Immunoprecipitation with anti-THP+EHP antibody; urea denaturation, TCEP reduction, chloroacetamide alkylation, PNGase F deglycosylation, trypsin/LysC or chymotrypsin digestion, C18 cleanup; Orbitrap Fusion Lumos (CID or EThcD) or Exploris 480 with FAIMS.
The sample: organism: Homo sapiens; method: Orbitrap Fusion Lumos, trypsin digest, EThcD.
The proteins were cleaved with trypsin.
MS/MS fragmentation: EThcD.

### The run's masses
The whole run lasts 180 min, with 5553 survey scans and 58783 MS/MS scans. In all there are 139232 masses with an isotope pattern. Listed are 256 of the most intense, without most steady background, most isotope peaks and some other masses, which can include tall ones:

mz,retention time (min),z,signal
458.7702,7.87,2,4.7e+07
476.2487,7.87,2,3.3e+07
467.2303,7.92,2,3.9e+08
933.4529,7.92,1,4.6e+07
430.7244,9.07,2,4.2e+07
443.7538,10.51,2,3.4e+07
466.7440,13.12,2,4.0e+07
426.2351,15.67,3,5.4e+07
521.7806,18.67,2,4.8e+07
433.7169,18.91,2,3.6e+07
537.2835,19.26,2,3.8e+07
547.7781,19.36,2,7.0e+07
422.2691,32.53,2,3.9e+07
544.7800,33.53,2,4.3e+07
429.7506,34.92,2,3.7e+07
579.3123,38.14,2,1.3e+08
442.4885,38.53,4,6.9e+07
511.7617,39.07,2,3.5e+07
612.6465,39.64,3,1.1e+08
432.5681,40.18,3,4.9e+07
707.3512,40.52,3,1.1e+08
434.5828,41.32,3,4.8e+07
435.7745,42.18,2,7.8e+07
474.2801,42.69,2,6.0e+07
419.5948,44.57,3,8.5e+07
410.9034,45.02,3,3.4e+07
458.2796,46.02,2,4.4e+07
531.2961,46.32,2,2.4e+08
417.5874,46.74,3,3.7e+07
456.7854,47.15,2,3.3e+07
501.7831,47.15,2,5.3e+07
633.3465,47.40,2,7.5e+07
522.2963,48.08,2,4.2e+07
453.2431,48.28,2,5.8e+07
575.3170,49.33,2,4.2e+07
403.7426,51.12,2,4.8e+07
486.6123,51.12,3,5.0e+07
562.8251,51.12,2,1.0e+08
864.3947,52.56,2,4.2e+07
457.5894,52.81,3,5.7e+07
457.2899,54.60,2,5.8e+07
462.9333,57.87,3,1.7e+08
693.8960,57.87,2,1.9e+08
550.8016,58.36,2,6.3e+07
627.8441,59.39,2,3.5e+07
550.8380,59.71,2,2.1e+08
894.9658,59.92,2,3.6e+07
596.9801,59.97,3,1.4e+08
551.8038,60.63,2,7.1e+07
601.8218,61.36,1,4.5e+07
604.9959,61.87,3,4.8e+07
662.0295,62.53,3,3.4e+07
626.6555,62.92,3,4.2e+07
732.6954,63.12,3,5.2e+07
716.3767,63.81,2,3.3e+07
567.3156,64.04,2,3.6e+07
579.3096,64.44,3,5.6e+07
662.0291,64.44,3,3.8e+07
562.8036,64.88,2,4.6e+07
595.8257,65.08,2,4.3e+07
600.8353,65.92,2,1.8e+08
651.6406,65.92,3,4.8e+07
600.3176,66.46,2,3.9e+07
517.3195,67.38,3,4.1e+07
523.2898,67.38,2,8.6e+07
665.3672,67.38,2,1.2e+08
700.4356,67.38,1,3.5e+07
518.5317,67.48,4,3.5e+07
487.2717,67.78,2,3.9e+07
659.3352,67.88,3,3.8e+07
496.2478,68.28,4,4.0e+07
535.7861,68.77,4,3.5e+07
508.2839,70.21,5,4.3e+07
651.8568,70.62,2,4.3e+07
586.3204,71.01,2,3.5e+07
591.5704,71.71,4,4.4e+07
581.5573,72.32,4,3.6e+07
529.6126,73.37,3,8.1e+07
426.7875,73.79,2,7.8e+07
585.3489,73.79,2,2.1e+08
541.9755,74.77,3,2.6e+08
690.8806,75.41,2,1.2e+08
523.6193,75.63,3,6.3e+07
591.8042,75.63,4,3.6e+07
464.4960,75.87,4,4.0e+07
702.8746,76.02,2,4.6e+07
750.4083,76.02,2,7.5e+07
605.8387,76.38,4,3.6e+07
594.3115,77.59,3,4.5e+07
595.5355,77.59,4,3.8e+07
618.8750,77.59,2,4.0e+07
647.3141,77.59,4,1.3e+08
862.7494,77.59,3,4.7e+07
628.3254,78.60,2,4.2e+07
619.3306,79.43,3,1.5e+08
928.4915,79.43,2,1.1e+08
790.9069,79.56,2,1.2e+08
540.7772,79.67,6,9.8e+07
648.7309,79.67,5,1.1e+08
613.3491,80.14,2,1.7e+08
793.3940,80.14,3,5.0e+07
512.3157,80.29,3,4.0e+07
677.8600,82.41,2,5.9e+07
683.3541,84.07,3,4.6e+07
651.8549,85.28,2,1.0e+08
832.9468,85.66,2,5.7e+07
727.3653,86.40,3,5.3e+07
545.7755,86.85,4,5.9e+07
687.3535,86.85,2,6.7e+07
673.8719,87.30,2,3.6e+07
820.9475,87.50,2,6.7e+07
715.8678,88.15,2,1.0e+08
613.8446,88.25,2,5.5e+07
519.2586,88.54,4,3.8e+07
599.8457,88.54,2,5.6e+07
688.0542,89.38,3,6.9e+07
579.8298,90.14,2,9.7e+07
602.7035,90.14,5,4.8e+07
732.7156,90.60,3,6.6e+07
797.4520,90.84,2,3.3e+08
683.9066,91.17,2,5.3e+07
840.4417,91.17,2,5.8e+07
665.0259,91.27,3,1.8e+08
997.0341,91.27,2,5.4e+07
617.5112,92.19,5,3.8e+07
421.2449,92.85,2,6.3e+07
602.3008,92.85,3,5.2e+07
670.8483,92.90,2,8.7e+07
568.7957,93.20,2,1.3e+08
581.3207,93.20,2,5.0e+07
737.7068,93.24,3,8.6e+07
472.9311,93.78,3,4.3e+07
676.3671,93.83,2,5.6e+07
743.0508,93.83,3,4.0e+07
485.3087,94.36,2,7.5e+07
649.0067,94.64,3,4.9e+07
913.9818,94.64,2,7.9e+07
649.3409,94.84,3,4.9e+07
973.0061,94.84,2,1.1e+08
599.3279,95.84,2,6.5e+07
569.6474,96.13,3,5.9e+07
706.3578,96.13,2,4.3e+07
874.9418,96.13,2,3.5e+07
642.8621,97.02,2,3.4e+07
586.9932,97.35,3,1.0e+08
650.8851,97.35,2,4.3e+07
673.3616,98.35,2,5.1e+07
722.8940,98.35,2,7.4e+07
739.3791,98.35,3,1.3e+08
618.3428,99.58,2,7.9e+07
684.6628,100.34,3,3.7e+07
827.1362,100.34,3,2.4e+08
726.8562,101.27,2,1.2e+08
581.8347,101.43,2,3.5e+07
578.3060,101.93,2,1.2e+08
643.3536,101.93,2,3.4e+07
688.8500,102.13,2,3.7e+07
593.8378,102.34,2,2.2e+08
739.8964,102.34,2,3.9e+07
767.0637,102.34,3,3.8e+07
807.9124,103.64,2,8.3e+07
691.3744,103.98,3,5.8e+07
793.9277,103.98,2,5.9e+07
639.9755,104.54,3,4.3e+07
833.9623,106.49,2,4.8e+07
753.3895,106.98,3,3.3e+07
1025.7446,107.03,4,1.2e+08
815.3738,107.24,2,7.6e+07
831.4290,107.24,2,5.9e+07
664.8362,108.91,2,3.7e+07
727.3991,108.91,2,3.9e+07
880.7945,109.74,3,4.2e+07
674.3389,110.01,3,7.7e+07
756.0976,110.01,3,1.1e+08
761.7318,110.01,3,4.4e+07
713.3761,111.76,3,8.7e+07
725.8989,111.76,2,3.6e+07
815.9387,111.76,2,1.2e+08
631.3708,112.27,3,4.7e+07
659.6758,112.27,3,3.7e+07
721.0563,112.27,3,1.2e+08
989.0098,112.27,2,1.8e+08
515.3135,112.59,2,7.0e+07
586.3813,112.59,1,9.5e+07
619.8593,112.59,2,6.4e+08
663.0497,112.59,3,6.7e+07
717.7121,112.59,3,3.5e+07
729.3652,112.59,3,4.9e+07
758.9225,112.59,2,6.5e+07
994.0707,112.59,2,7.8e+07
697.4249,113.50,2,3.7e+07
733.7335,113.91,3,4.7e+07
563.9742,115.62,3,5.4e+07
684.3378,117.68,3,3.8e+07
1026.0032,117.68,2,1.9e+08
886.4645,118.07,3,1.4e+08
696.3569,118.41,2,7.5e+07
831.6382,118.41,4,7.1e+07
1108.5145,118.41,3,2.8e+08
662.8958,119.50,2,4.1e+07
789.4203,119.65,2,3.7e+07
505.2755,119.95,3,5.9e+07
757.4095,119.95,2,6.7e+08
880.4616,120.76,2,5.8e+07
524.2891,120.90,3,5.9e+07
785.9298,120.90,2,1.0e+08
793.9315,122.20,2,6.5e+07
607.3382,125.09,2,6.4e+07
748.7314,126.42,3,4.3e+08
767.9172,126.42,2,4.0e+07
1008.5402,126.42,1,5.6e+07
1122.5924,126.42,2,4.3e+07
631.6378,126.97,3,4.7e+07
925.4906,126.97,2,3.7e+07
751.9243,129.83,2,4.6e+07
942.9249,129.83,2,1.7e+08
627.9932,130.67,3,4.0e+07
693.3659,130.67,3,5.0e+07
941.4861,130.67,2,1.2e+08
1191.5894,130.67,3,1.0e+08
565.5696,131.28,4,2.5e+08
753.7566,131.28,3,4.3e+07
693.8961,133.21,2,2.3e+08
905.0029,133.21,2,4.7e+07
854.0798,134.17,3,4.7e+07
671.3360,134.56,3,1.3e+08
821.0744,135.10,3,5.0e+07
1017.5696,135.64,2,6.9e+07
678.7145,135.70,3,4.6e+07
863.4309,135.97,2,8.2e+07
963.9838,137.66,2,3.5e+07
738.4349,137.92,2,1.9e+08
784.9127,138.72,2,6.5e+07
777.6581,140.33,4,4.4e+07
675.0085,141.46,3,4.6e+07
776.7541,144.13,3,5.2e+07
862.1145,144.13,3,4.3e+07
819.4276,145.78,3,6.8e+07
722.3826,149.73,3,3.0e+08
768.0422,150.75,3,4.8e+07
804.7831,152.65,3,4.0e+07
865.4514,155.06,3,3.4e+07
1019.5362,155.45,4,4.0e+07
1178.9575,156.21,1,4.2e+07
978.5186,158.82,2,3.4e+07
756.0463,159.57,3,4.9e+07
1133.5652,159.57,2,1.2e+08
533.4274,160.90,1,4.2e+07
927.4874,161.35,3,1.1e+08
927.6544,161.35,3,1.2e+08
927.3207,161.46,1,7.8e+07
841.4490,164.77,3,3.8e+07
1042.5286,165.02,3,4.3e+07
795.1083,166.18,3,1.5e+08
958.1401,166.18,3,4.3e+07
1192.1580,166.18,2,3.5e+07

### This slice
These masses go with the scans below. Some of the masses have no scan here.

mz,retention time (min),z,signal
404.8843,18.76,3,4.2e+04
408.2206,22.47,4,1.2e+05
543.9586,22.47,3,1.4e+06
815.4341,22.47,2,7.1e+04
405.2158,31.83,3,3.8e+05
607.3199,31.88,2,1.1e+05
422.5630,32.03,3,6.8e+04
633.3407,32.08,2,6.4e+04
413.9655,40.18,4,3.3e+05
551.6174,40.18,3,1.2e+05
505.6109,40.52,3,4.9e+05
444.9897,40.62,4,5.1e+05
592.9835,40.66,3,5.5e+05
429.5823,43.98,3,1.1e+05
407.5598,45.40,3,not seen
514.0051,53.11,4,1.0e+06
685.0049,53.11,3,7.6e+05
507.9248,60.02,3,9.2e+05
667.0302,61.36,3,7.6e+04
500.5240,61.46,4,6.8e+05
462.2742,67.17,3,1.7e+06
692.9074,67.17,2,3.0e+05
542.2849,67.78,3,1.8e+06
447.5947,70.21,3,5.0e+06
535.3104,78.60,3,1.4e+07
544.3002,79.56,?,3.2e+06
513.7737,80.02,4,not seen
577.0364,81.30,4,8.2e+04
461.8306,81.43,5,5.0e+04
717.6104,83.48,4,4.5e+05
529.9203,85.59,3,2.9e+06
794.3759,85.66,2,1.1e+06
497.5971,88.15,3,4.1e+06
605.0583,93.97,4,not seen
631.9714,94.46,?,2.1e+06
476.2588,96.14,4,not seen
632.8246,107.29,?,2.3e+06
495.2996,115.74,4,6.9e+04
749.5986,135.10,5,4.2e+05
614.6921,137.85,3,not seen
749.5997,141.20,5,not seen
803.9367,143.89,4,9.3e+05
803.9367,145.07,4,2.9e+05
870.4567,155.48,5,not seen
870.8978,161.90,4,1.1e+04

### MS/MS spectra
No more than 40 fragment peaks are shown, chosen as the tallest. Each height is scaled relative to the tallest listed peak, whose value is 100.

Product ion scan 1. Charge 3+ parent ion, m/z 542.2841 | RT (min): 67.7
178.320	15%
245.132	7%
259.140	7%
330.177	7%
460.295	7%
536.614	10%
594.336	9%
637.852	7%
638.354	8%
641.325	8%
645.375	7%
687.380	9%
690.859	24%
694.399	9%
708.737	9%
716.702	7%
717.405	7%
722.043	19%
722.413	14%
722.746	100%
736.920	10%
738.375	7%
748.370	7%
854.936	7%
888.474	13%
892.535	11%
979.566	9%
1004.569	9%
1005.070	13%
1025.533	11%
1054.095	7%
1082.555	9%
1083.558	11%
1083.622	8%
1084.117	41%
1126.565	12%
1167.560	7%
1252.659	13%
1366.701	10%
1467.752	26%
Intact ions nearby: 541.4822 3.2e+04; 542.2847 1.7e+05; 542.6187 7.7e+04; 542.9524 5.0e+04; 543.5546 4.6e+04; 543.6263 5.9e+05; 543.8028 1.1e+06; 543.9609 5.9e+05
Candidate: LMVVQGGWHGLGNTR
Certainty: confident
Assignments: y12++ 641.33, y13++ 690.86, z7 738.38, z14++ 748.37, b2 245.13, c4 460.30, c6 645.38, c8 888.47, c9 1025.53, c10 1082.56, c12 1252.66, c13 1366.70, c14 1467.75, y2-NH3 259.14, z11+H 1167.56, c10 13C 1083.56

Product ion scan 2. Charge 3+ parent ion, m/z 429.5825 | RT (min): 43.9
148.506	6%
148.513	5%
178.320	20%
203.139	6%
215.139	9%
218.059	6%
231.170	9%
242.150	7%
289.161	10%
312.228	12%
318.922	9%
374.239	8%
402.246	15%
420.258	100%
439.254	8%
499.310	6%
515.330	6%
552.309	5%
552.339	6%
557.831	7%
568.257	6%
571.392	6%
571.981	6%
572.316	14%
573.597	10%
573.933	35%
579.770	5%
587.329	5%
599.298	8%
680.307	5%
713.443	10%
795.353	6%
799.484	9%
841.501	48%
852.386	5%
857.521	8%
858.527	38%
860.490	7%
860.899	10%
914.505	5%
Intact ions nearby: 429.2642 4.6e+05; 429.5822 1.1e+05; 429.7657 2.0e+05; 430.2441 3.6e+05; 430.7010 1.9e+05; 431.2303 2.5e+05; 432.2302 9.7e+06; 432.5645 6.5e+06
Candidate: LDKDGLSQVAIK
Certainty: fairly confident
Assignments: y11++ 587.33, z8 799.48, z9 914.51, c3 374.24

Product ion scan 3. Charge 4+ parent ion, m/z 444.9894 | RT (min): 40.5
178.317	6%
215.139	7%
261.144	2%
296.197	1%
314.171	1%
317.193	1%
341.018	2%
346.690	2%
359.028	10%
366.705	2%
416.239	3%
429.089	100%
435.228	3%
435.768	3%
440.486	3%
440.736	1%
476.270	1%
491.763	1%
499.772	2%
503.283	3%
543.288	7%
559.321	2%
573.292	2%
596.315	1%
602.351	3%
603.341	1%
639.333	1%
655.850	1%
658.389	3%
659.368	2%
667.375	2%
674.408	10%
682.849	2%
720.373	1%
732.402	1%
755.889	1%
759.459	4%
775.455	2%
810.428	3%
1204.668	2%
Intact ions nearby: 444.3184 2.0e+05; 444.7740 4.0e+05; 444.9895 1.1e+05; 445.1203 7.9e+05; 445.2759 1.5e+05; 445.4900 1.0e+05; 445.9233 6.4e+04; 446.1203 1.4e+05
Candidate: LHAEQLSSLHGSSLAAR
Certainty: fairly confident
Assignments: y3 317.19, y10++ 499.77, y11++ 543.29, z10++ 491.76, z13++ 655.85, z14++ 720.37, z15++ 755.89, b6++ 346.69, c5 596.32, c12++ 639.33, c13++ 682.85, c16++ 810.43, parent-H2O++++ 440.49, parent-NH3++++ 440.74

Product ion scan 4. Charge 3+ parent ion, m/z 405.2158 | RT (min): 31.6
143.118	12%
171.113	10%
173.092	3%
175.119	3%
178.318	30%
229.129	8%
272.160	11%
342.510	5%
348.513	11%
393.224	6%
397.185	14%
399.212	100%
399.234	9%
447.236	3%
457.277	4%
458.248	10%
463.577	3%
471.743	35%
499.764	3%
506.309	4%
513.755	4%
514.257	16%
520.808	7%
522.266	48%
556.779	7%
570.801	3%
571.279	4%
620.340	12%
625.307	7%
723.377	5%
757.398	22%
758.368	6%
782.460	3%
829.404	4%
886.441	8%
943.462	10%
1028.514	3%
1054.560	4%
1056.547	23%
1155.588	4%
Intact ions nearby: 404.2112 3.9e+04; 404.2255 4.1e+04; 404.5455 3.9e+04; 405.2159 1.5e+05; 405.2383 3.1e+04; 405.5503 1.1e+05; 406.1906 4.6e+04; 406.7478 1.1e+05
Candidate: GLTPAYHEGLR
Certainty: confident
Assignments: y1 175.12, y8++ 471.74, y9++ 522.27, y9+++ 348.51, z4 458.25, z6 758.37, z7 829.40, z9++ 514.26, z10++ 570.80, b2 171.11, b3 272.16, c5 457.28, c6 620.34, c7 757.40, c8 886.44, c9 943.46, c10 1056.55, y9-NH3++ 513.76, z9+H 1028.51, a2 143.12, parent-H2O+++ 399.21

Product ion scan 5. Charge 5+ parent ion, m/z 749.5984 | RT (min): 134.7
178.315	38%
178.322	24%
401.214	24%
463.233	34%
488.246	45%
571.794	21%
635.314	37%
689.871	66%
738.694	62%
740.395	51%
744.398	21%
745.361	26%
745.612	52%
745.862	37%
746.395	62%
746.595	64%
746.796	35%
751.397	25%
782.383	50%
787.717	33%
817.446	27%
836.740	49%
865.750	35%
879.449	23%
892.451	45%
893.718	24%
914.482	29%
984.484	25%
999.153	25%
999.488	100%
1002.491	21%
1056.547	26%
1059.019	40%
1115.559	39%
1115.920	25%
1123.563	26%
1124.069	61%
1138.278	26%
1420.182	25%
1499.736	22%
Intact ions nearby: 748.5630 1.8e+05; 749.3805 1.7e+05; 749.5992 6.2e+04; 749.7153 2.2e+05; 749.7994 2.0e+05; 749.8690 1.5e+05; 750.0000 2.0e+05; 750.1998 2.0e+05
Candidate: QMGVPVHINIEEIRKPELDGM(ox)LVAQSVAQQLER
Certainty: tentative
Assignments: y6 744.40, z8 914.48, z16++ 879.45, z19++ 1056.55, c14++ 817.45

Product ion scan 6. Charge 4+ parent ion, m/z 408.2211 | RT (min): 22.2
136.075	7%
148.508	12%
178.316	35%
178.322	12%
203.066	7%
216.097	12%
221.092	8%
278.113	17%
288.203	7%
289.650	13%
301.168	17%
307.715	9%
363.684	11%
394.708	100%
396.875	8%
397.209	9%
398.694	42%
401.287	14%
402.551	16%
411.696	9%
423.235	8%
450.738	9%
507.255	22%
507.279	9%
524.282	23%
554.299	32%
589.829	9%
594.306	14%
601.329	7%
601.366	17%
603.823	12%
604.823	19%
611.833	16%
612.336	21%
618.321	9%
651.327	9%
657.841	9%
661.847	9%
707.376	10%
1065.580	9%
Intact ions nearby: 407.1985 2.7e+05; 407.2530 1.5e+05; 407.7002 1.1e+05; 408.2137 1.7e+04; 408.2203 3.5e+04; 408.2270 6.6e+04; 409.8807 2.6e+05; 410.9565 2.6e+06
Candidate: KYNTAPAHIAETVSK
Certainty: confident
Assignments: z6 618.32, z11++ 554.30, z12++ 604.82, z13++ 661.85, b4 507.26, b5++ 289.65, c3 423.24, c4 524.28, c8++ 450.74, c9++ 507.28, c12++ 657.84, c13++ 707.38, y12-H2O++ 603.82, Imm-Y 136.08

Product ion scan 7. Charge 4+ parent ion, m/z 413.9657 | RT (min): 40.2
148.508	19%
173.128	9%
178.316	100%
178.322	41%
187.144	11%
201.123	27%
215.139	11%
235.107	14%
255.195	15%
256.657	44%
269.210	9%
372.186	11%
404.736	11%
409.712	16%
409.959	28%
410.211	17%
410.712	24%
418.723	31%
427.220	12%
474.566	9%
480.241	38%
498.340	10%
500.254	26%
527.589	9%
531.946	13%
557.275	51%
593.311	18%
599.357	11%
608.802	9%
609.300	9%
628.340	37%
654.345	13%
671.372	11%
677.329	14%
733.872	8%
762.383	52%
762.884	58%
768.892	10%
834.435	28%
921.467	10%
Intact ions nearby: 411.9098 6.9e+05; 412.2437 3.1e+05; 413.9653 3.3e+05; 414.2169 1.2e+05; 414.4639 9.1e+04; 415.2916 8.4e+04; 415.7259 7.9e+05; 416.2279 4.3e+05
Candidate: TLDPINYSGTHHIGK
Certainty: confident
Assignments: y8++ 418.72, y9++ 500.25, y10++ 557.28, y13+++ 480.24, z8++ 410.71, b2 215.14, b4 427.22, b6 654.35, c6 671.37, c7 834.44, c8 921.47, c11++ 608.80, c12++ 677.33, c13++ 733.87, c14++ 762.38, y8-NH3++ 410.21, a2 187.14, parent-NH3++++ 409.71, parent-NH3++++ 13C 409.96, c11++ 13C 609.30, c14++ 13C 762.88

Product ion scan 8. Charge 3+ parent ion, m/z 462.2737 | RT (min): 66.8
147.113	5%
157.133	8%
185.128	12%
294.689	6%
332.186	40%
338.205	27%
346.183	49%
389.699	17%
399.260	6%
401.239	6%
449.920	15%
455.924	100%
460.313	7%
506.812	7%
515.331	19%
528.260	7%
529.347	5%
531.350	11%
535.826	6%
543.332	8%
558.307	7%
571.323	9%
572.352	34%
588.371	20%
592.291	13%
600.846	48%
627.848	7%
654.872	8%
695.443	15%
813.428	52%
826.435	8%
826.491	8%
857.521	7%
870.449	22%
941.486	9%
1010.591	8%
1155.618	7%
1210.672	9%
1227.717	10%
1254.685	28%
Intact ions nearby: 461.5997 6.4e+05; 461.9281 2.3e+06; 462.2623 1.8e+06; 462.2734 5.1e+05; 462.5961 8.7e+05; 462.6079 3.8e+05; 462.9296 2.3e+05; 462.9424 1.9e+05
Candidate: ALDGFVARPAVIR
Certainty: fairly confident
Assignments: y10++ 543.33, y11++ 600.85, z6 695.44, z9++ 506.81, b2 185.13, c12 1227.72, b8-NH3 813.43, a2 157.13

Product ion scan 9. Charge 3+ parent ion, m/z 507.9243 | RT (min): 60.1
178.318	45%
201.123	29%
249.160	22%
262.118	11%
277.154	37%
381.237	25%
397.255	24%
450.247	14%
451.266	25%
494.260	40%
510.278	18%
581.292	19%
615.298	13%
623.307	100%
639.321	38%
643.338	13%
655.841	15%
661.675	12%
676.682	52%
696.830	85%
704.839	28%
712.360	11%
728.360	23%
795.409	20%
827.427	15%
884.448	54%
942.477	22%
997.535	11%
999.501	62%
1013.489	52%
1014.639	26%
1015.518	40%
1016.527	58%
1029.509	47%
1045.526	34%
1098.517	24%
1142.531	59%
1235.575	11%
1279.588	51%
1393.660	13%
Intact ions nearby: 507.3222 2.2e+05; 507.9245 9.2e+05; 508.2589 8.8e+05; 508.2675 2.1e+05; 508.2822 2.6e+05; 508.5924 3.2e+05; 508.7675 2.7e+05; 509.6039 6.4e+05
Candidate: IYAESFIGDEHLK
Certainty: confident
Assignments: y3 397.26, y9 1045.53, y11++ 623.31, y12++ 704.84, z3 381.24, z4 510.28, z7 795.41, z8 942.48, z9 1029.51, z11++ 615.30, b2 277.15, c4 494.26, c5 581.29, c6 728.36, c9 1013.49, c10 1142.53, c11 1279.59, z12+H 1393.66, a2 249.16

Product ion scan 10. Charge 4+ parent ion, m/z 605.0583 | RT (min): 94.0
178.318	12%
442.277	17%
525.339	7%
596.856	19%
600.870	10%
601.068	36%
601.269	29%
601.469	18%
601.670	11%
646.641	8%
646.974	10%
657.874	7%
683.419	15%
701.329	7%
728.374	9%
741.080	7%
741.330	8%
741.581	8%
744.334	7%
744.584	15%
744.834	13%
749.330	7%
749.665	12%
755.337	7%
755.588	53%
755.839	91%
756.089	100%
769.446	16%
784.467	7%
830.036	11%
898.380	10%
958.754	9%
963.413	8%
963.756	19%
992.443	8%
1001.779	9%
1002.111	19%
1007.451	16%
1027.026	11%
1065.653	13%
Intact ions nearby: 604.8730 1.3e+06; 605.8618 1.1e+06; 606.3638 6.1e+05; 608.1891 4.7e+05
Candidate: SFGGMPVFYGDPQRPEILHAAK
Certainty: tentative
Assignments: y20+++ 728.37, z18++ 1027.03
Likely also present: EALLTQIPLGR/2 at m/z 605.86, with y4 442.28, y6 683.42, b7 769.45, y7 784.47

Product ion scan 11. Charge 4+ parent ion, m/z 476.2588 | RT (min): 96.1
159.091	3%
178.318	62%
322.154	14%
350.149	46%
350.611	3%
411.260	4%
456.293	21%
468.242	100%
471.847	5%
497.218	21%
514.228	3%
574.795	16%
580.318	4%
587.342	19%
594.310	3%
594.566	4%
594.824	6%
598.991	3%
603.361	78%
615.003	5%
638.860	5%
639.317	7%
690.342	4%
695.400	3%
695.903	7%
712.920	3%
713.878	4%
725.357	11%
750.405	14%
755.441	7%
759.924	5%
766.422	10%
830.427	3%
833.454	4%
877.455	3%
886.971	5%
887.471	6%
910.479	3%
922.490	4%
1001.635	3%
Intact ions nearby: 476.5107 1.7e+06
Candidate: YGFELHLDRETALPLK
Certainty: confident
Assignments: y15+++ 580.32, z7 755.44, z11++ 638.86, z12++ 695.40, z13++ 759.92, z14++ 833.45, c4 514.23, c7 877.46, c9++ 574.80, c10++ 639.32, c12++ 725.36, c14++ 830.43, c15++ 886.97, b3-H2O 350.15, c15++ 13C 887.47
Likely also present: WYFPAIR/2 at m/z 476.76, with y4 456.29, b3 497.22, y5 603.36, y6 766.42

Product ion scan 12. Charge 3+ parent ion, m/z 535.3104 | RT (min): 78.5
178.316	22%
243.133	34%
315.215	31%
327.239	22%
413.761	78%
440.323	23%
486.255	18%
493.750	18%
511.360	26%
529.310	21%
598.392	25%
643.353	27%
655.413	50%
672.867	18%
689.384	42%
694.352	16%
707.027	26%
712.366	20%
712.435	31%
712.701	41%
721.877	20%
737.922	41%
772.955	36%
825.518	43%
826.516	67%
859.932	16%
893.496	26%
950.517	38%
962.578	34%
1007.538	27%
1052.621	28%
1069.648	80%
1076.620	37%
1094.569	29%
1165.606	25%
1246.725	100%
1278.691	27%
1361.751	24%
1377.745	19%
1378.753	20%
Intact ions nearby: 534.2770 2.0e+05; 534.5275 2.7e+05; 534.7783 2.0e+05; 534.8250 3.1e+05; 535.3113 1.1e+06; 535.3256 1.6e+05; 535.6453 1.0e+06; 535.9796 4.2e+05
Candidate: IPVIASGGIHNLGDIK
Certainty: confident
Assignments: z5 529.31, z6 643.35, z8 893.50, z9 950.52, z10 1007.54, z11 1094.57, z12 1165.61, z13 1278.69, z14++ 689.38, b14++ 672.87, c3 327.24, c4 440.32, c5 511.36, c6 598.39, c7 655.41, c8 712.44, c9 825.52, c10 962.58, c11 1076.62, c13 1246.73, c14 1361.75, c15++ 737.92

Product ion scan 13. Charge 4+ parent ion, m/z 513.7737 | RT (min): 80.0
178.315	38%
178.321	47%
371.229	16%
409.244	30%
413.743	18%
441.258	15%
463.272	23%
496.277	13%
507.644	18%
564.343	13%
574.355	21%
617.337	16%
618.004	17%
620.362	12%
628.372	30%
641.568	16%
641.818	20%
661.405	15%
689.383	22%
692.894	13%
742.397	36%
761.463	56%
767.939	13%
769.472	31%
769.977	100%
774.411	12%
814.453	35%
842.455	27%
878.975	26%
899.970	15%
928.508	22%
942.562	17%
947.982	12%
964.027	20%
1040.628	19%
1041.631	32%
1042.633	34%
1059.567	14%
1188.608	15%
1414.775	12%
Candidate: AMADNRIEHVMISGIPVAK
Certainty: tentative
Assignments: y17+++ 617.34, z13++ 689.38

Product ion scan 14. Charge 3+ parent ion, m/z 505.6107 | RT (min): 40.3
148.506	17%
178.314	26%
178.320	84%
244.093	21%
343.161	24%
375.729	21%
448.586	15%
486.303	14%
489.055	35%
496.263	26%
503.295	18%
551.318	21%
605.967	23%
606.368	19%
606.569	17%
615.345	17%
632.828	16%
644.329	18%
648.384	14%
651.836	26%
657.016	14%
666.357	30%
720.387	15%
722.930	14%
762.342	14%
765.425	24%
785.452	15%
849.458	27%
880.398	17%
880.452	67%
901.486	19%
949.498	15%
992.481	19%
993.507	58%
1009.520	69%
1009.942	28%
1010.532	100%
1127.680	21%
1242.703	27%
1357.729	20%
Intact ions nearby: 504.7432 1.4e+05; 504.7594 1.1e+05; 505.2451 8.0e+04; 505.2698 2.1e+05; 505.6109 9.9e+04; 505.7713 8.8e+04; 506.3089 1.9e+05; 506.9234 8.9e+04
Candidate: VIQQELGLTKDDR
Certainty: fairly confident
Assignments: y11++ 651.84, z8 901.49, c4 486.30, c5 615.35, c7 785.45, c10 1127.68, c11 1242.70, c12 1357.73

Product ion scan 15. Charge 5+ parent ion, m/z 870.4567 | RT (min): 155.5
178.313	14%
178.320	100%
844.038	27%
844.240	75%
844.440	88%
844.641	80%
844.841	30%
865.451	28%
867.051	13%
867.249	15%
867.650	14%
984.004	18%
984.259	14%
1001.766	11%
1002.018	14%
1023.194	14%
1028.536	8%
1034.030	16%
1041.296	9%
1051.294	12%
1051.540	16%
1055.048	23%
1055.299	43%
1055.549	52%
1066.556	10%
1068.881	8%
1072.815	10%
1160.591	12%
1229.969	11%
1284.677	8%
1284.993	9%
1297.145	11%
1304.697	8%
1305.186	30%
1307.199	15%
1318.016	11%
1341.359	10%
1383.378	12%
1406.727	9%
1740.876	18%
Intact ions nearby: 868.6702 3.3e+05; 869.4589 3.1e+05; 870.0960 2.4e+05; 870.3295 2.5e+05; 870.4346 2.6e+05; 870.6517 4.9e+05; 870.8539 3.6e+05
Candidate: ASITLVDTNLTHIWKPLLHEVAAGSLNSSEDELNYVAQAK
Certainty: tentative
Assignments: c38+++ 1383.38, parent-NH3^5 867.05, parent-NH3^5 13C 867.25

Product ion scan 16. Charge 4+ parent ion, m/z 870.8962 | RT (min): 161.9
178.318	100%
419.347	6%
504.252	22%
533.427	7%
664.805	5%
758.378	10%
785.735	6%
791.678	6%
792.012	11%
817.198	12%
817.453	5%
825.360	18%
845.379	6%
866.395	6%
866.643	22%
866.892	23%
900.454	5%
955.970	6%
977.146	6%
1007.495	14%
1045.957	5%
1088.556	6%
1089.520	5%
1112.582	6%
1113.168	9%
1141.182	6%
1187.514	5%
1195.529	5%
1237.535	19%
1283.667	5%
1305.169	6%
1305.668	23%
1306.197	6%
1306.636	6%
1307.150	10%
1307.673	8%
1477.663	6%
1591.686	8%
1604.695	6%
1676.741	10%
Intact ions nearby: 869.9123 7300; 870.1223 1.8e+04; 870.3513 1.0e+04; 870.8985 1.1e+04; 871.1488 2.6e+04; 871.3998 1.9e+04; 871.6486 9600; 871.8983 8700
Candidate: AGEHDLLFMGWAGDNGDPDNFLTPQFSC(cam)AAVK
Certainty: tentative
Alternatives: AGEHDILFMGWAGDNGDPDNFLTPQFSC(cam)AAVK (doubtful)
Assignments (first sequence): y9 1007.50, y9++ 504.25, y30++ 1676.74, b12++ 664.81, b23++ 1237.54, c8 900.45, c22++ 1195.53, y27-NH3++ 1477.66, parent-H2O++++ 866.40, parent-NH3++++ 866.64, parent-NH3++++ 13C 866.89

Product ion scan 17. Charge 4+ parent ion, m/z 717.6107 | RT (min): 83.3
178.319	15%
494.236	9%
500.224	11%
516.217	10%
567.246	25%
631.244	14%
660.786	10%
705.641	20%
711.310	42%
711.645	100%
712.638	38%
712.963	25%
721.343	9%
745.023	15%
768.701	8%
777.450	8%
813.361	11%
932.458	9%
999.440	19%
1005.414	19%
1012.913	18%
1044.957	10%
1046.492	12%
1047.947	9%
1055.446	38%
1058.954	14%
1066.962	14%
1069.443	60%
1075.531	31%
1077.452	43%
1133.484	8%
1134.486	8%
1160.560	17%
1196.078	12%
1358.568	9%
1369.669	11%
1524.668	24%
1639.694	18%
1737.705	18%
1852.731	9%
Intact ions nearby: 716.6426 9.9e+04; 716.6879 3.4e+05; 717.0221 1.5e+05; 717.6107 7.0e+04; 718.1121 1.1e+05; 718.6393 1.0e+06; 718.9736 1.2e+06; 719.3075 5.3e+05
Candidate: VLLAEAYRESEEARGDGDAQAAAIYAK
Certainty: tentative
Assignments: z20++ 1046.49, c7 777.45, c17++ 932.46, c22++ 1160.56, c23++ 1196.08, c26++ 1369.67

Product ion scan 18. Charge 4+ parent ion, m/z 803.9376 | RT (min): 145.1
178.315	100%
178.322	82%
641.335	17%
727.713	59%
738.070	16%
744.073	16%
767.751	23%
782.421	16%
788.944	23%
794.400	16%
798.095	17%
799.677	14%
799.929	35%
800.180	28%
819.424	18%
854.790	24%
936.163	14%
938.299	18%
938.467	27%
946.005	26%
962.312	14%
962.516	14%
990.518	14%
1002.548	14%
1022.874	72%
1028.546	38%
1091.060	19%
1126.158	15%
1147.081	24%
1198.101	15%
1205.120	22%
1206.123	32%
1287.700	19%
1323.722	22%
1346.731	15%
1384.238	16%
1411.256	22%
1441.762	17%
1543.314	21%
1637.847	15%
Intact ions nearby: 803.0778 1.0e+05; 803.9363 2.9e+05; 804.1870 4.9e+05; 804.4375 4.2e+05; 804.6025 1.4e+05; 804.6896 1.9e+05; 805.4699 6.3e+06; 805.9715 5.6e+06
Candidate: LTTNHGDIVIELNAEKAPITVANFIEYVK
Certainty: tentative
Alternatives: LTTNHGDIVLELNAEKAPITVANFIEYVK (tentative); LTTNHGDIVLELNAEKAPLTVANFIEYVK (doubtful)
Assignments (first sequence): z6 782.42, z14++ 788.94, z17++ 946.01, z18++ 1002.55, z25++ 1384.24, b21+++ 744.07, b22+++ 767.75, b24+++ 854.79, b28+++ 1022.87, c6 641.34, c12 1323.72, c15 1637.85, c15++ 819.42, c25++ 1346.73, c26++ 1411.26, c28+++ 1028.55, parent-NH3++++ 799.68, parent-NH3++++ 13C 799.93, parent-NH3++++ 13C2 800.18

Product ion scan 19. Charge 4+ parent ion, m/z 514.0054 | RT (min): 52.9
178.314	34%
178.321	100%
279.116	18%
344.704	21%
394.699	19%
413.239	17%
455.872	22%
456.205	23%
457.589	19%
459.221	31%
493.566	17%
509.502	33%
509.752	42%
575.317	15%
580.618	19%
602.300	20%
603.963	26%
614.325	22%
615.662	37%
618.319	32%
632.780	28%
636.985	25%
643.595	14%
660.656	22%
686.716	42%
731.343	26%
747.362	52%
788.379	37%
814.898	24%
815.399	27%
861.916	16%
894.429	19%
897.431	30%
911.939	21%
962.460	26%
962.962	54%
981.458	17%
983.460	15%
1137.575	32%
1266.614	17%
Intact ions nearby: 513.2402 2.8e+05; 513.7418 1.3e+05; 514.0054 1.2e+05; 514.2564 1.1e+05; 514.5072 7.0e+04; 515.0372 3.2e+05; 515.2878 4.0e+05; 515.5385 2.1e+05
Candidate: GSVAFLITSDEEGPAHHGTK
Certainty: confident
Assignments: y12++ 632.78, y13+++ 455.87, y14+++ 493.57, y17+++ 603.96, y18+++ 636.99, z8++ 394.70, z9++ 459.22, z16++ 861.92, z17++ 897.43, z19+++ 660.66, b6 575.32, c11 1137.58, c12 1266.61, c16++ 814.90, c18++ 911.94, c19++ 962.46, parent-H2O++++ 509.50, parent-NH3++++ 509.75, y13+++ 13C 456.21, c16++ 13C 815.40, c19++ 13C 962.96

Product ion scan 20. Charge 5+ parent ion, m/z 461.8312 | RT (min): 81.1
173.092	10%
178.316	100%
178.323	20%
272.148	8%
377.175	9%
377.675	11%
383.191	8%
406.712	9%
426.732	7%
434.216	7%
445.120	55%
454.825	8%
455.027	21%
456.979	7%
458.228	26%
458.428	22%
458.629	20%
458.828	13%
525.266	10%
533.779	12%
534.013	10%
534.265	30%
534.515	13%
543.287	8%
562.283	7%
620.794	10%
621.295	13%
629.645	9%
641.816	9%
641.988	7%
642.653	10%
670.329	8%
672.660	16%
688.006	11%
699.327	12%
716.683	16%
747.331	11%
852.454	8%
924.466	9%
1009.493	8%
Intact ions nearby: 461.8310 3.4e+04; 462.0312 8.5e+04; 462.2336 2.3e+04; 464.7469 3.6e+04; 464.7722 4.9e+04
Candidate: ATTEYIRDVESDLLYHHSR
Certainty: confident
Assignments: y5 699.33, y6++ 406.71, z3 383.19, z10++ 620.79, z11++ 670.33, z15+++ 629.65, z16+++ 672.66, b2 173.09, b9++ 525.27, c7 852.45, c7++ 426.73, c9++ 533.78, c11++ 641.82, c16+++ 641.99, c18+++ 716.68, parent-H2O^5 458.23, parent-NH3^5 458.43, parent-NH3^5 13C 458.63, parent-NH3^5 13C2 458.83, z10++ 13C 621.30

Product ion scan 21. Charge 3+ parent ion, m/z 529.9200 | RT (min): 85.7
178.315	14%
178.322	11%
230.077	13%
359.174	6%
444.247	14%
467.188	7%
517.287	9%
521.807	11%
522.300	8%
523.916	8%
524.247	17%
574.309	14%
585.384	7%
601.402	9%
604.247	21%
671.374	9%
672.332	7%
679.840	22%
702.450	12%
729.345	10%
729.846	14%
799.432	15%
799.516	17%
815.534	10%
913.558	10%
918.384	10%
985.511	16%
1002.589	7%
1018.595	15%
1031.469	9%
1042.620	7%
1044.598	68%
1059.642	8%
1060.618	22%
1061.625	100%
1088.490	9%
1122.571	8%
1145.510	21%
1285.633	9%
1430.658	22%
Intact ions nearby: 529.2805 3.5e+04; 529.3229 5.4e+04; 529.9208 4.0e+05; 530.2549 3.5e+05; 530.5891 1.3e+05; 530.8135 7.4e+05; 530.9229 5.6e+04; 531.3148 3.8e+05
Candidate: NDGYHWQIGGWVR
Certainty: confident
Assignments: y4 517.29, y5 574.31, y11++ 679.84, z3 444.25, z6 671.37, z7 799.43, z8 985.51, z9 1122.57, z10 1285.63, z12++ 729.35, b2 230.08, c4 467.19, c5 604.25, c7 918.38, c8 1031.47, c9 1088.49, c10 1145.51, c12 1430.66, parent-H2O+++ 523.92, parent-NH3+++ 524.25, z12++ 13C 729.85
Likely also present: MNLTLVITR/2 at m/z 530.81, with b3 359.17, y5 601.40, y6 702.45, y7 815.53

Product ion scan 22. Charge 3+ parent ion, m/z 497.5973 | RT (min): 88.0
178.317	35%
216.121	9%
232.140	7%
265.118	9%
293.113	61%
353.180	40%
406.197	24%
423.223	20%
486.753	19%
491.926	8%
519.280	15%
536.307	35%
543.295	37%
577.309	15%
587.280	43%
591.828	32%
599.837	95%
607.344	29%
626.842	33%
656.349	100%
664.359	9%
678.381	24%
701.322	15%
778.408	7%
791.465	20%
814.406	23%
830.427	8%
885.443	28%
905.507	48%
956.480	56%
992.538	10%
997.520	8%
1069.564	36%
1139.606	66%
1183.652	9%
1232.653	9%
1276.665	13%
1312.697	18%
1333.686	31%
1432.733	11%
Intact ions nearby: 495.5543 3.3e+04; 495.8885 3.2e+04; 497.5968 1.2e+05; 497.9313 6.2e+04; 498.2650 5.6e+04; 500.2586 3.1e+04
Candidate: YEIIAALNSFHGR
Certainty: confident
Assignments: y2 232.14, y7 830.43, y9++ 486.75, y10++ 543.30, y11++ 599.84, y12++ 664.36, z2 216.12, z3 353.18, z5 587.28, z6 701.32, z7 814.41, z8 885.44, z9 956.48, z10 1069.56, z11++ 591.83, z12++ 656.35, b2 293.11, b3 406.20, b4 519.28, c3 423.22, c4 536.31, c5 607.34, c6 678.38, c7 791.47, c8 905.51, c9 992.54, c10 1139.61, c11 1276.67, c12 1333.69, z11+H 1183.65, z12+H 1312.70, a2 265.12

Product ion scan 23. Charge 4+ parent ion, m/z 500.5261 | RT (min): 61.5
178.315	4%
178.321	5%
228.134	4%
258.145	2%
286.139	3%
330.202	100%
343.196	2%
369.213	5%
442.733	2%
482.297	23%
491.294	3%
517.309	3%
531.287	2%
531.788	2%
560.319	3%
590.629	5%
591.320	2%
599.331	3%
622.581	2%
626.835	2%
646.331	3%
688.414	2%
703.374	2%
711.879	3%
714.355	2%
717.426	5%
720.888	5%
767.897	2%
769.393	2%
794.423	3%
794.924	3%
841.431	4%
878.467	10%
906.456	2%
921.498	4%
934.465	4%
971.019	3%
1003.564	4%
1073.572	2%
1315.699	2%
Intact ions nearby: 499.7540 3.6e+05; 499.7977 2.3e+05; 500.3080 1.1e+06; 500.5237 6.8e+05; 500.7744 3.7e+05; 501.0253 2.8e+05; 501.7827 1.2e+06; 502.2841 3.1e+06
Candidate: VQAPFKDQAALEAEVARR
Certainty: fairly confident
Assignments: y16+++ 591.32, z6++ 343.20, z11++ 599.33, z13++ 720.89, z14++ 794.42, z16++ 878.47, b2 228.13, c5 560.32, c6 688.41, c10 1073.57, c12 1315.70, c17++ 921.50, b7-NH3 769.39, z14++ 13C 794.92

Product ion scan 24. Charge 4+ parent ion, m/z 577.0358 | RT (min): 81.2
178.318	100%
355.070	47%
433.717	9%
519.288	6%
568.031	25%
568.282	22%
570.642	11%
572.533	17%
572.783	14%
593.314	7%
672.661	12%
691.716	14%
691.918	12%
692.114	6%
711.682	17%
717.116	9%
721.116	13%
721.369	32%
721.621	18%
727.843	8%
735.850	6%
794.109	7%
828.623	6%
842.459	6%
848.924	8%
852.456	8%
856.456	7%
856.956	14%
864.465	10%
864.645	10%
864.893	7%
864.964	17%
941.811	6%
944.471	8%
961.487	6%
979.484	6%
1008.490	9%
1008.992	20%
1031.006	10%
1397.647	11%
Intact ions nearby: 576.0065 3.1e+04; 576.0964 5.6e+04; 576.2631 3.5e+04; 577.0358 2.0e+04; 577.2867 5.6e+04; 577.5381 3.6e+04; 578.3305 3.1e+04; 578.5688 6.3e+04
Candidate: ATTEYIRDVESDLLYHHSR
Certainty: fairly confident
Assignments: y12++ 735.85, y17+++ 711.68, z12++ 727.84, z16++ 1008.49, z16+++ 672.66, c7 852.46, c12 1397.65, c17++ 1031.01, parent-H2O++++ 572.53, parent-NH3++++ 572.78, z16++ 13C 1008.99

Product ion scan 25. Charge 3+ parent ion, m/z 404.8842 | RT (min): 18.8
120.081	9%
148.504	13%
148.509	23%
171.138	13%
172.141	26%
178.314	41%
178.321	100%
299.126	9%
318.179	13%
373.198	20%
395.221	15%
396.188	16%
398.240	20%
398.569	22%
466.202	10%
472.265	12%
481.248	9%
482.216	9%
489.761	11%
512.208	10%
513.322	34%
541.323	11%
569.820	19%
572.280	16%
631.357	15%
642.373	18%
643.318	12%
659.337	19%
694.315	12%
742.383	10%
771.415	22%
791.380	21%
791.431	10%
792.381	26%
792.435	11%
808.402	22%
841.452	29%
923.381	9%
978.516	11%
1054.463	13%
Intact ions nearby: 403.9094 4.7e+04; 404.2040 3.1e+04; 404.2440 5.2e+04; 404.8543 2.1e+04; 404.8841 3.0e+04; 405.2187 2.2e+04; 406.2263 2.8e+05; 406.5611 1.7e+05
Candidate: FAHVVAENTPK
Certainty: confident
Assignments: y6 659.34, z5 572.28, z6 643.32, z7 742.38, z8 841.45, z9 978.52, z9++ 489.76, c3 373.20, c4 472.27, c6 642.37, c7 771.42, Imm-F 120.08

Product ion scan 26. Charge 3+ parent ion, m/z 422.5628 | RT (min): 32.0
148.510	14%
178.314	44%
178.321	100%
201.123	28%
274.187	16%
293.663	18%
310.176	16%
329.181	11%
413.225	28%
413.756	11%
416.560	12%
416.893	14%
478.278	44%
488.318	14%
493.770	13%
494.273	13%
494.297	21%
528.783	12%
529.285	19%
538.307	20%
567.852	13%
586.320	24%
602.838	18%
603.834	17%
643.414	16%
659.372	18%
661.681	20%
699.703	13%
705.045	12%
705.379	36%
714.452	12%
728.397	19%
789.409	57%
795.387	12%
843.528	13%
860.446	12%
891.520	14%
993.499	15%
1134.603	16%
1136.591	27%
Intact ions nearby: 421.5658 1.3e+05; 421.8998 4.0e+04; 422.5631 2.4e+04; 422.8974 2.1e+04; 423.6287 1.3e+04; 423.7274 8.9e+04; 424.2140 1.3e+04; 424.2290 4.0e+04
Candidate: KQLTDADALYK
Certainty: confident
Assignments: y2 310.18, y4 494.30, y7 795.39, z4 478.28, z9 993.50, b5 586.32, b5++ 293.66, b6++ 329.18, c2 274.19, c4 488.32, c7 789.41, c8 860.45, c10 1136.59, parent-H2O+++ 416.56, parent-H2O+++ 13C 416.89

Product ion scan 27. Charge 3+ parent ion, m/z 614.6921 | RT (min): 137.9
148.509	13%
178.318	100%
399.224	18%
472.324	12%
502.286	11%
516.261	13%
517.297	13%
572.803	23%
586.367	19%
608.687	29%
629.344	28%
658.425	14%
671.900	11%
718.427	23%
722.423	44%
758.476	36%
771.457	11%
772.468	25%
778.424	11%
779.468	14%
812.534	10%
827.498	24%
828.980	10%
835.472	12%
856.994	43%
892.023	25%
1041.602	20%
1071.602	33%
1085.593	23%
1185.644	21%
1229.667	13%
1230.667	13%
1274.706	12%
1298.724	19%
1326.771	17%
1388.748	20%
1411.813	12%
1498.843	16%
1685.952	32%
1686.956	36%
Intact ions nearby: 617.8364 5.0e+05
Candidate: NGLITLKDPTDILSTIK
Certainty: fairly confident
Assignments: y14++ 779.47, z6 658.43, z14++ 771.46, c11 1185.64, c12 1298.72, c13 1411.81, c14 1498.84, c16++ 856.99, parent-H2O+++ 608.69

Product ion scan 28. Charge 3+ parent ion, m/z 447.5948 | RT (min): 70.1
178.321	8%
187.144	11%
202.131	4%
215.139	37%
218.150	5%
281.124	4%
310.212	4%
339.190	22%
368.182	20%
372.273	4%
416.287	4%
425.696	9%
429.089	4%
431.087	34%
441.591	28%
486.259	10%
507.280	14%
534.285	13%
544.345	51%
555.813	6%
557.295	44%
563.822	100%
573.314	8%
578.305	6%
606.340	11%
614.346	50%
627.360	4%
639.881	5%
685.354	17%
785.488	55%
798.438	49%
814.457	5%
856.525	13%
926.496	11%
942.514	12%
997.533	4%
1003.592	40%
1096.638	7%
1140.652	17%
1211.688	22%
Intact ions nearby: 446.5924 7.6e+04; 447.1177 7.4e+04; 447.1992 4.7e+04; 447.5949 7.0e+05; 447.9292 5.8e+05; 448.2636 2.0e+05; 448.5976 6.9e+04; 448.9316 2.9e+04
Candidate: ITLAQLQAFHAK
Certainty: confident
Assignments: y2 218.15, y5 573.31, y7 814.46, y8 942.51, y9++ 507.28, y10++ 563.82, y11++ 614.35, z2 202.13, z3 339.19, z4 486.26, z5 557.30, z6 685.35, z7 798.44, z8 926.50, z9 997.53, z10++ 555.81, b2 215.14, c4 416.29, c5 544.35, c7 785.49, c8 856.53, c9 1003.59, c10 1140.65, c11 1211.69, b3-H2O 310.21, a2 187.14, parent-H2O+++ 441.59

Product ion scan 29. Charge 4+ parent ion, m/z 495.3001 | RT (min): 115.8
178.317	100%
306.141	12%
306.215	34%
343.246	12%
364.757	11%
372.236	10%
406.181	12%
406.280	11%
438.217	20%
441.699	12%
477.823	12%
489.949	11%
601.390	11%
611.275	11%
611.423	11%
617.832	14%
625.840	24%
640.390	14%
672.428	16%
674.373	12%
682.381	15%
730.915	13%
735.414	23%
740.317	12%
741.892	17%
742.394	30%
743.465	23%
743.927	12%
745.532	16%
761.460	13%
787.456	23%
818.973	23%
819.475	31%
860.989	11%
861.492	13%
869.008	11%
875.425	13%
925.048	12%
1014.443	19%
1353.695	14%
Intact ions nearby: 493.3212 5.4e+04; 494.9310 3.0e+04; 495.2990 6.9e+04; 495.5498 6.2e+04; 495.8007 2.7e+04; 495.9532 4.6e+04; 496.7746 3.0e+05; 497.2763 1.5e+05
Candidate: IKFLLLEGVHPSAVDVLK
Certainty: fairly confident
Assignments: y12++ 625.84, y13++ 682.38, z3 343.25, z12++ 617.83, z13++ 674.37, z14++ 730.92, z15++ 787.46, z16++ 860.99, b6++ 364.76, c3 406.28, c6 745.53, c14++ 761.46, c15++ 818.97, c17++ 925.05, c15++ 13C 819.48, z16++ 13C 861.49

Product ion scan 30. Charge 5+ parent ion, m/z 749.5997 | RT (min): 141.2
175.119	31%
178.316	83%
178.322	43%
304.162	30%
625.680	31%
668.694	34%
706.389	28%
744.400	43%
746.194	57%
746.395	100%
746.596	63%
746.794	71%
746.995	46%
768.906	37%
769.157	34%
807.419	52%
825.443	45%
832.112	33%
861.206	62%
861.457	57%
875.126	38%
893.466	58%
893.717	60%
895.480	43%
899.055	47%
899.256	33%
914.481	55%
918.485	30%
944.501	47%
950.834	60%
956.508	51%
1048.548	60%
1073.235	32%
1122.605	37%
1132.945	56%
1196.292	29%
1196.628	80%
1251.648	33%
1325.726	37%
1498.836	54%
Candidate: QM(ox)GVPVHINIEEIRKPELDGMLVAQSVAQQLER
Certainty: fairly confident
Assignments: y1 175.12, y2 304.16, y6 744.40, z8 914.48, z12 1325.73, z19++ 1048.55, z22+++ 832.11, z23+++ 875.13, z25+++ 950.83, c8 895.48, c10 1122.61, c11 1251.65, c14++ 825.44, c16+++ 625.68, c17+++ 668.69, c18+++ 706.39, c21+++ 807.42, c25+++ 944.50, c32+++ 1196.29, parent-NH3^5 746.19, parent-NH3^5 13C 746.40, parent-NH3^5 13C2 746.60, parent-NH3^5 13C3 746.79, c32+++ 13C 1196.63

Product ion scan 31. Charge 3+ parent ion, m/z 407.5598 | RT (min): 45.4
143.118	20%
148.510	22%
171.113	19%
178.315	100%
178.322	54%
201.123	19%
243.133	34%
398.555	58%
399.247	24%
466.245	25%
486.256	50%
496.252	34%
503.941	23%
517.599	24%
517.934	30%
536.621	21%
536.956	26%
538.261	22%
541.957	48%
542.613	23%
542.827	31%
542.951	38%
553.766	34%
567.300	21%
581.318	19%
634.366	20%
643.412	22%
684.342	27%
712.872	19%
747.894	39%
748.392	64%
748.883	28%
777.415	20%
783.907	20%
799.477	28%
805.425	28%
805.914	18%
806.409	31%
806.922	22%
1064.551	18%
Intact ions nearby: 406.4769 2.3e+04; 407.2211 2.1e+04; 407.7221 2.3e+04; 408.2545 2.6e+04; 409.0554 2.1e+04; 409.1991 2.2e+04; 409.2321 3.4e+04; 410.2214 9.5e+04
Candidate: not identified

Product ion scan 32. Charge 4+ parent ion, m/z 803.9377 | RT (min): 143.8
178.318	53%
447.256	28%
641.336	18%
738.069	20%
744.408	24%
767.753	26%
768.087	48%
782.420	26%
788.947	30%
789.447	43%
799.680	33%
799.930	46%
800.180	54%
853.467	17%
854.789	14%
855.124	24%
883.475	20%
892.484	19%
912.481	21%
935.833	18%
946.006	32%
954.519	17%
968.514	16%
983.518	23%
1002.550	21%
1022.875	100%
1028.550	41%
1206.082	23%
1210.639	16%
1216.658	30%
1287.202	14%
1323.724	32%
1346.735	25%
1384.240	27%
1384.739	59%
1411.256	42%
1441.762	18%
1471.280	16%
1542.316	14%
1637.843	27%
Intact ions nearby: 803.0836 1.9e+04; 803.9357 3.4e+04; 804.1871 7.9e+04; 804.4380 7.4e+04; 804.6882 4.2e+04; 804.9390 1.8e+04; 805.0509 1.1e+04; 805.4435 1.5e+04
Candidate: LTTNHGDIVIELNAEKAPITVANFIEYVK
Certainty: tentative
Alternatives: LTTNHGDIVLELNAEKAPITVANFIEYVK (tentative); LTTNHGDIVLELNAEKAPLTVANFIEYVK (doubtful)
Assignments (first sequence): y7 912.48, y8 983.52, z6 782.42, z14++ 788.95, z15++ 853.47, z17++ 946.01, z18++ 1002.55, z23++ 1287.20, z25++ 1384.24, b22+++ 767.75, b24+++ 854.79, b25+++ 892.48, b28+++ 1022.88, c4 447.26, c6 641.34, c9 968.51, c11 1210.64, c12 1323.72, c15 1637.84, c16++ 883.48, c23++ 1216.66, c25++ 1346.74, c26++ 1411.26, c28++ 1542.32, c28+++ 1028.55, parent-NH3++++ 799.68, b22+++ 13C 768.09, z14++ 13C 789.45, parent-NH3++++ 13C 799.93, parent-NH3++++ 13C2 800.18, b24+++ 13C 855.12, z25++ 13C 1384.74

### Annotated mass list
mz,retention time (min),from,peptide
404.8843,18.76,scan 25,FAHVVAENTPK
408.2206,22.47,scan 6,KYNTAPAHIAETVSK
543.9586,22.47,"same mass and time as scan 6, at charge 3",KYNTAPAHIAETVSK
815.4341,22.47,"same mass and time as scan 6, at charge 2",KYNTAPAHIAETVSK
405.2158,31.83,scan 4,GLTPAYHEGLR
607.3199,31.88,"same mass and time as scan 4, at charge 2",GLTPAYHEGLR
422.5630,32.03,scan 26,KQLTDADALYK
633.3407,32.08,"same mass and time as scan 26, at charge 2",KQLTDADALYK
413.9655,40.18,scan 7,TLDPINYSGTHHIGK
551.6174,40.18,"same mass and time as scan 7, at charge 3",TLDPINYSGTHHIGK
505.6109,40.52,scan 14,VIQQELGLTKDDR
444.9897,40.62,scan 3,LHAEQLSSLHGSSLAAR
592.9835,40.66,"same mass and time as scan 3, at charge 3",LHAEQLSSLHGSSLAAR
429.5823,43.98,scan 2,LDKDGLSQVAIK
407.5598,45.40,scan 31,unknown
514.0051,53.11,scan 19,GSVAFLITSDEEGPAHHGTK
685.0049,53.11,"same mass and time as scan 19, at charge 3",GSVAFLITSDEEGPAHHGTK
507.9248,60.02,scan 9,IYAESFIGDEHLK
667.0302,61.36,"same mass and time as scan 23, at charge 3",VQAPFKDQAALEAEVARR
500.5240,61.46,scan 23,VQAPFKDQAALEAEVARR
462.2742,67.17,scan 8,ALDGFVARPAVIR
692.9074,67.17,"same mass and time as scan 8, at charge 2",ALDGFVARPAVIR
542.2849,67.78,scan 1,LMVVQGGWHGLGNTR
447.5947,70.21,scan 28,ITLAQLQAFHAK
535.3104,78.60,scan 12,IPVIASGGIHNLGDIK
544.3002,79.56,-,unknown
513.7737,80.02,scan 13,AMADNRIEHVMISGIPVAK (uncertain)
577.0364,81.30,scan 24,ATTEYIRDVESDLLYHHSR
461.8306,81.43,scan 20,ATTEYIRDVESDLLYHHSR
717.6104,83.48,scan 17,VLLAEAYRESEEARGDGDAQAAAIYAK (uncertain)
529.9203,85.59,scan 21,NDGYHWQIGGWVR
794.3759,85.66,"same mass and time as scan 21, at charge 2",NDGYHWQIGGWVR
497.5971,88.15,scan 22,YEIIAALNSFHGR
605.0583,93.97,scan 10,SFGGMPVFYGDPQRPEILHAAK (uncertain)
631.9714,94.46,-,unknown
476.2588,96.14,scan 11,YGFELHLDRETALPLK
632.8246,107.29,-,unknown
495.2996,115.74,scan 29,IKFLLLEGVHPSAVDVLK
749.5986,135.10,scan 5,QMGVPVHINIEEIRKPELDGM(ox)LVAQSVAQQLER (uncertain)
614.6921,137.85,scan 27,NGLITLKDPTDILSTIK
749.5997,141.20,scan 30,QM(ox)GVPVHINIEEIRKPELDGMLVAQSVAQQLER
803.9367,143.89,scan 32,LTTNHGDIVIELNAEKAPITVANFIEYVK (I or L uncertain)
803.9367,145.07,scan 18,LTTNHGDIVIELNAEKAPITVANFIEYVK (I or L uncertain)
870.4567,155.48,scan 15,ASITLVDTNLTHIWKPLLHEVAAGSLNSSEDELNYVAQAK (uncertain)
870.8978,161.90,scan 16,AGEHDLLFMGWAGDNGDPDNFLTPQFSC(cam)AAVK (only a guess)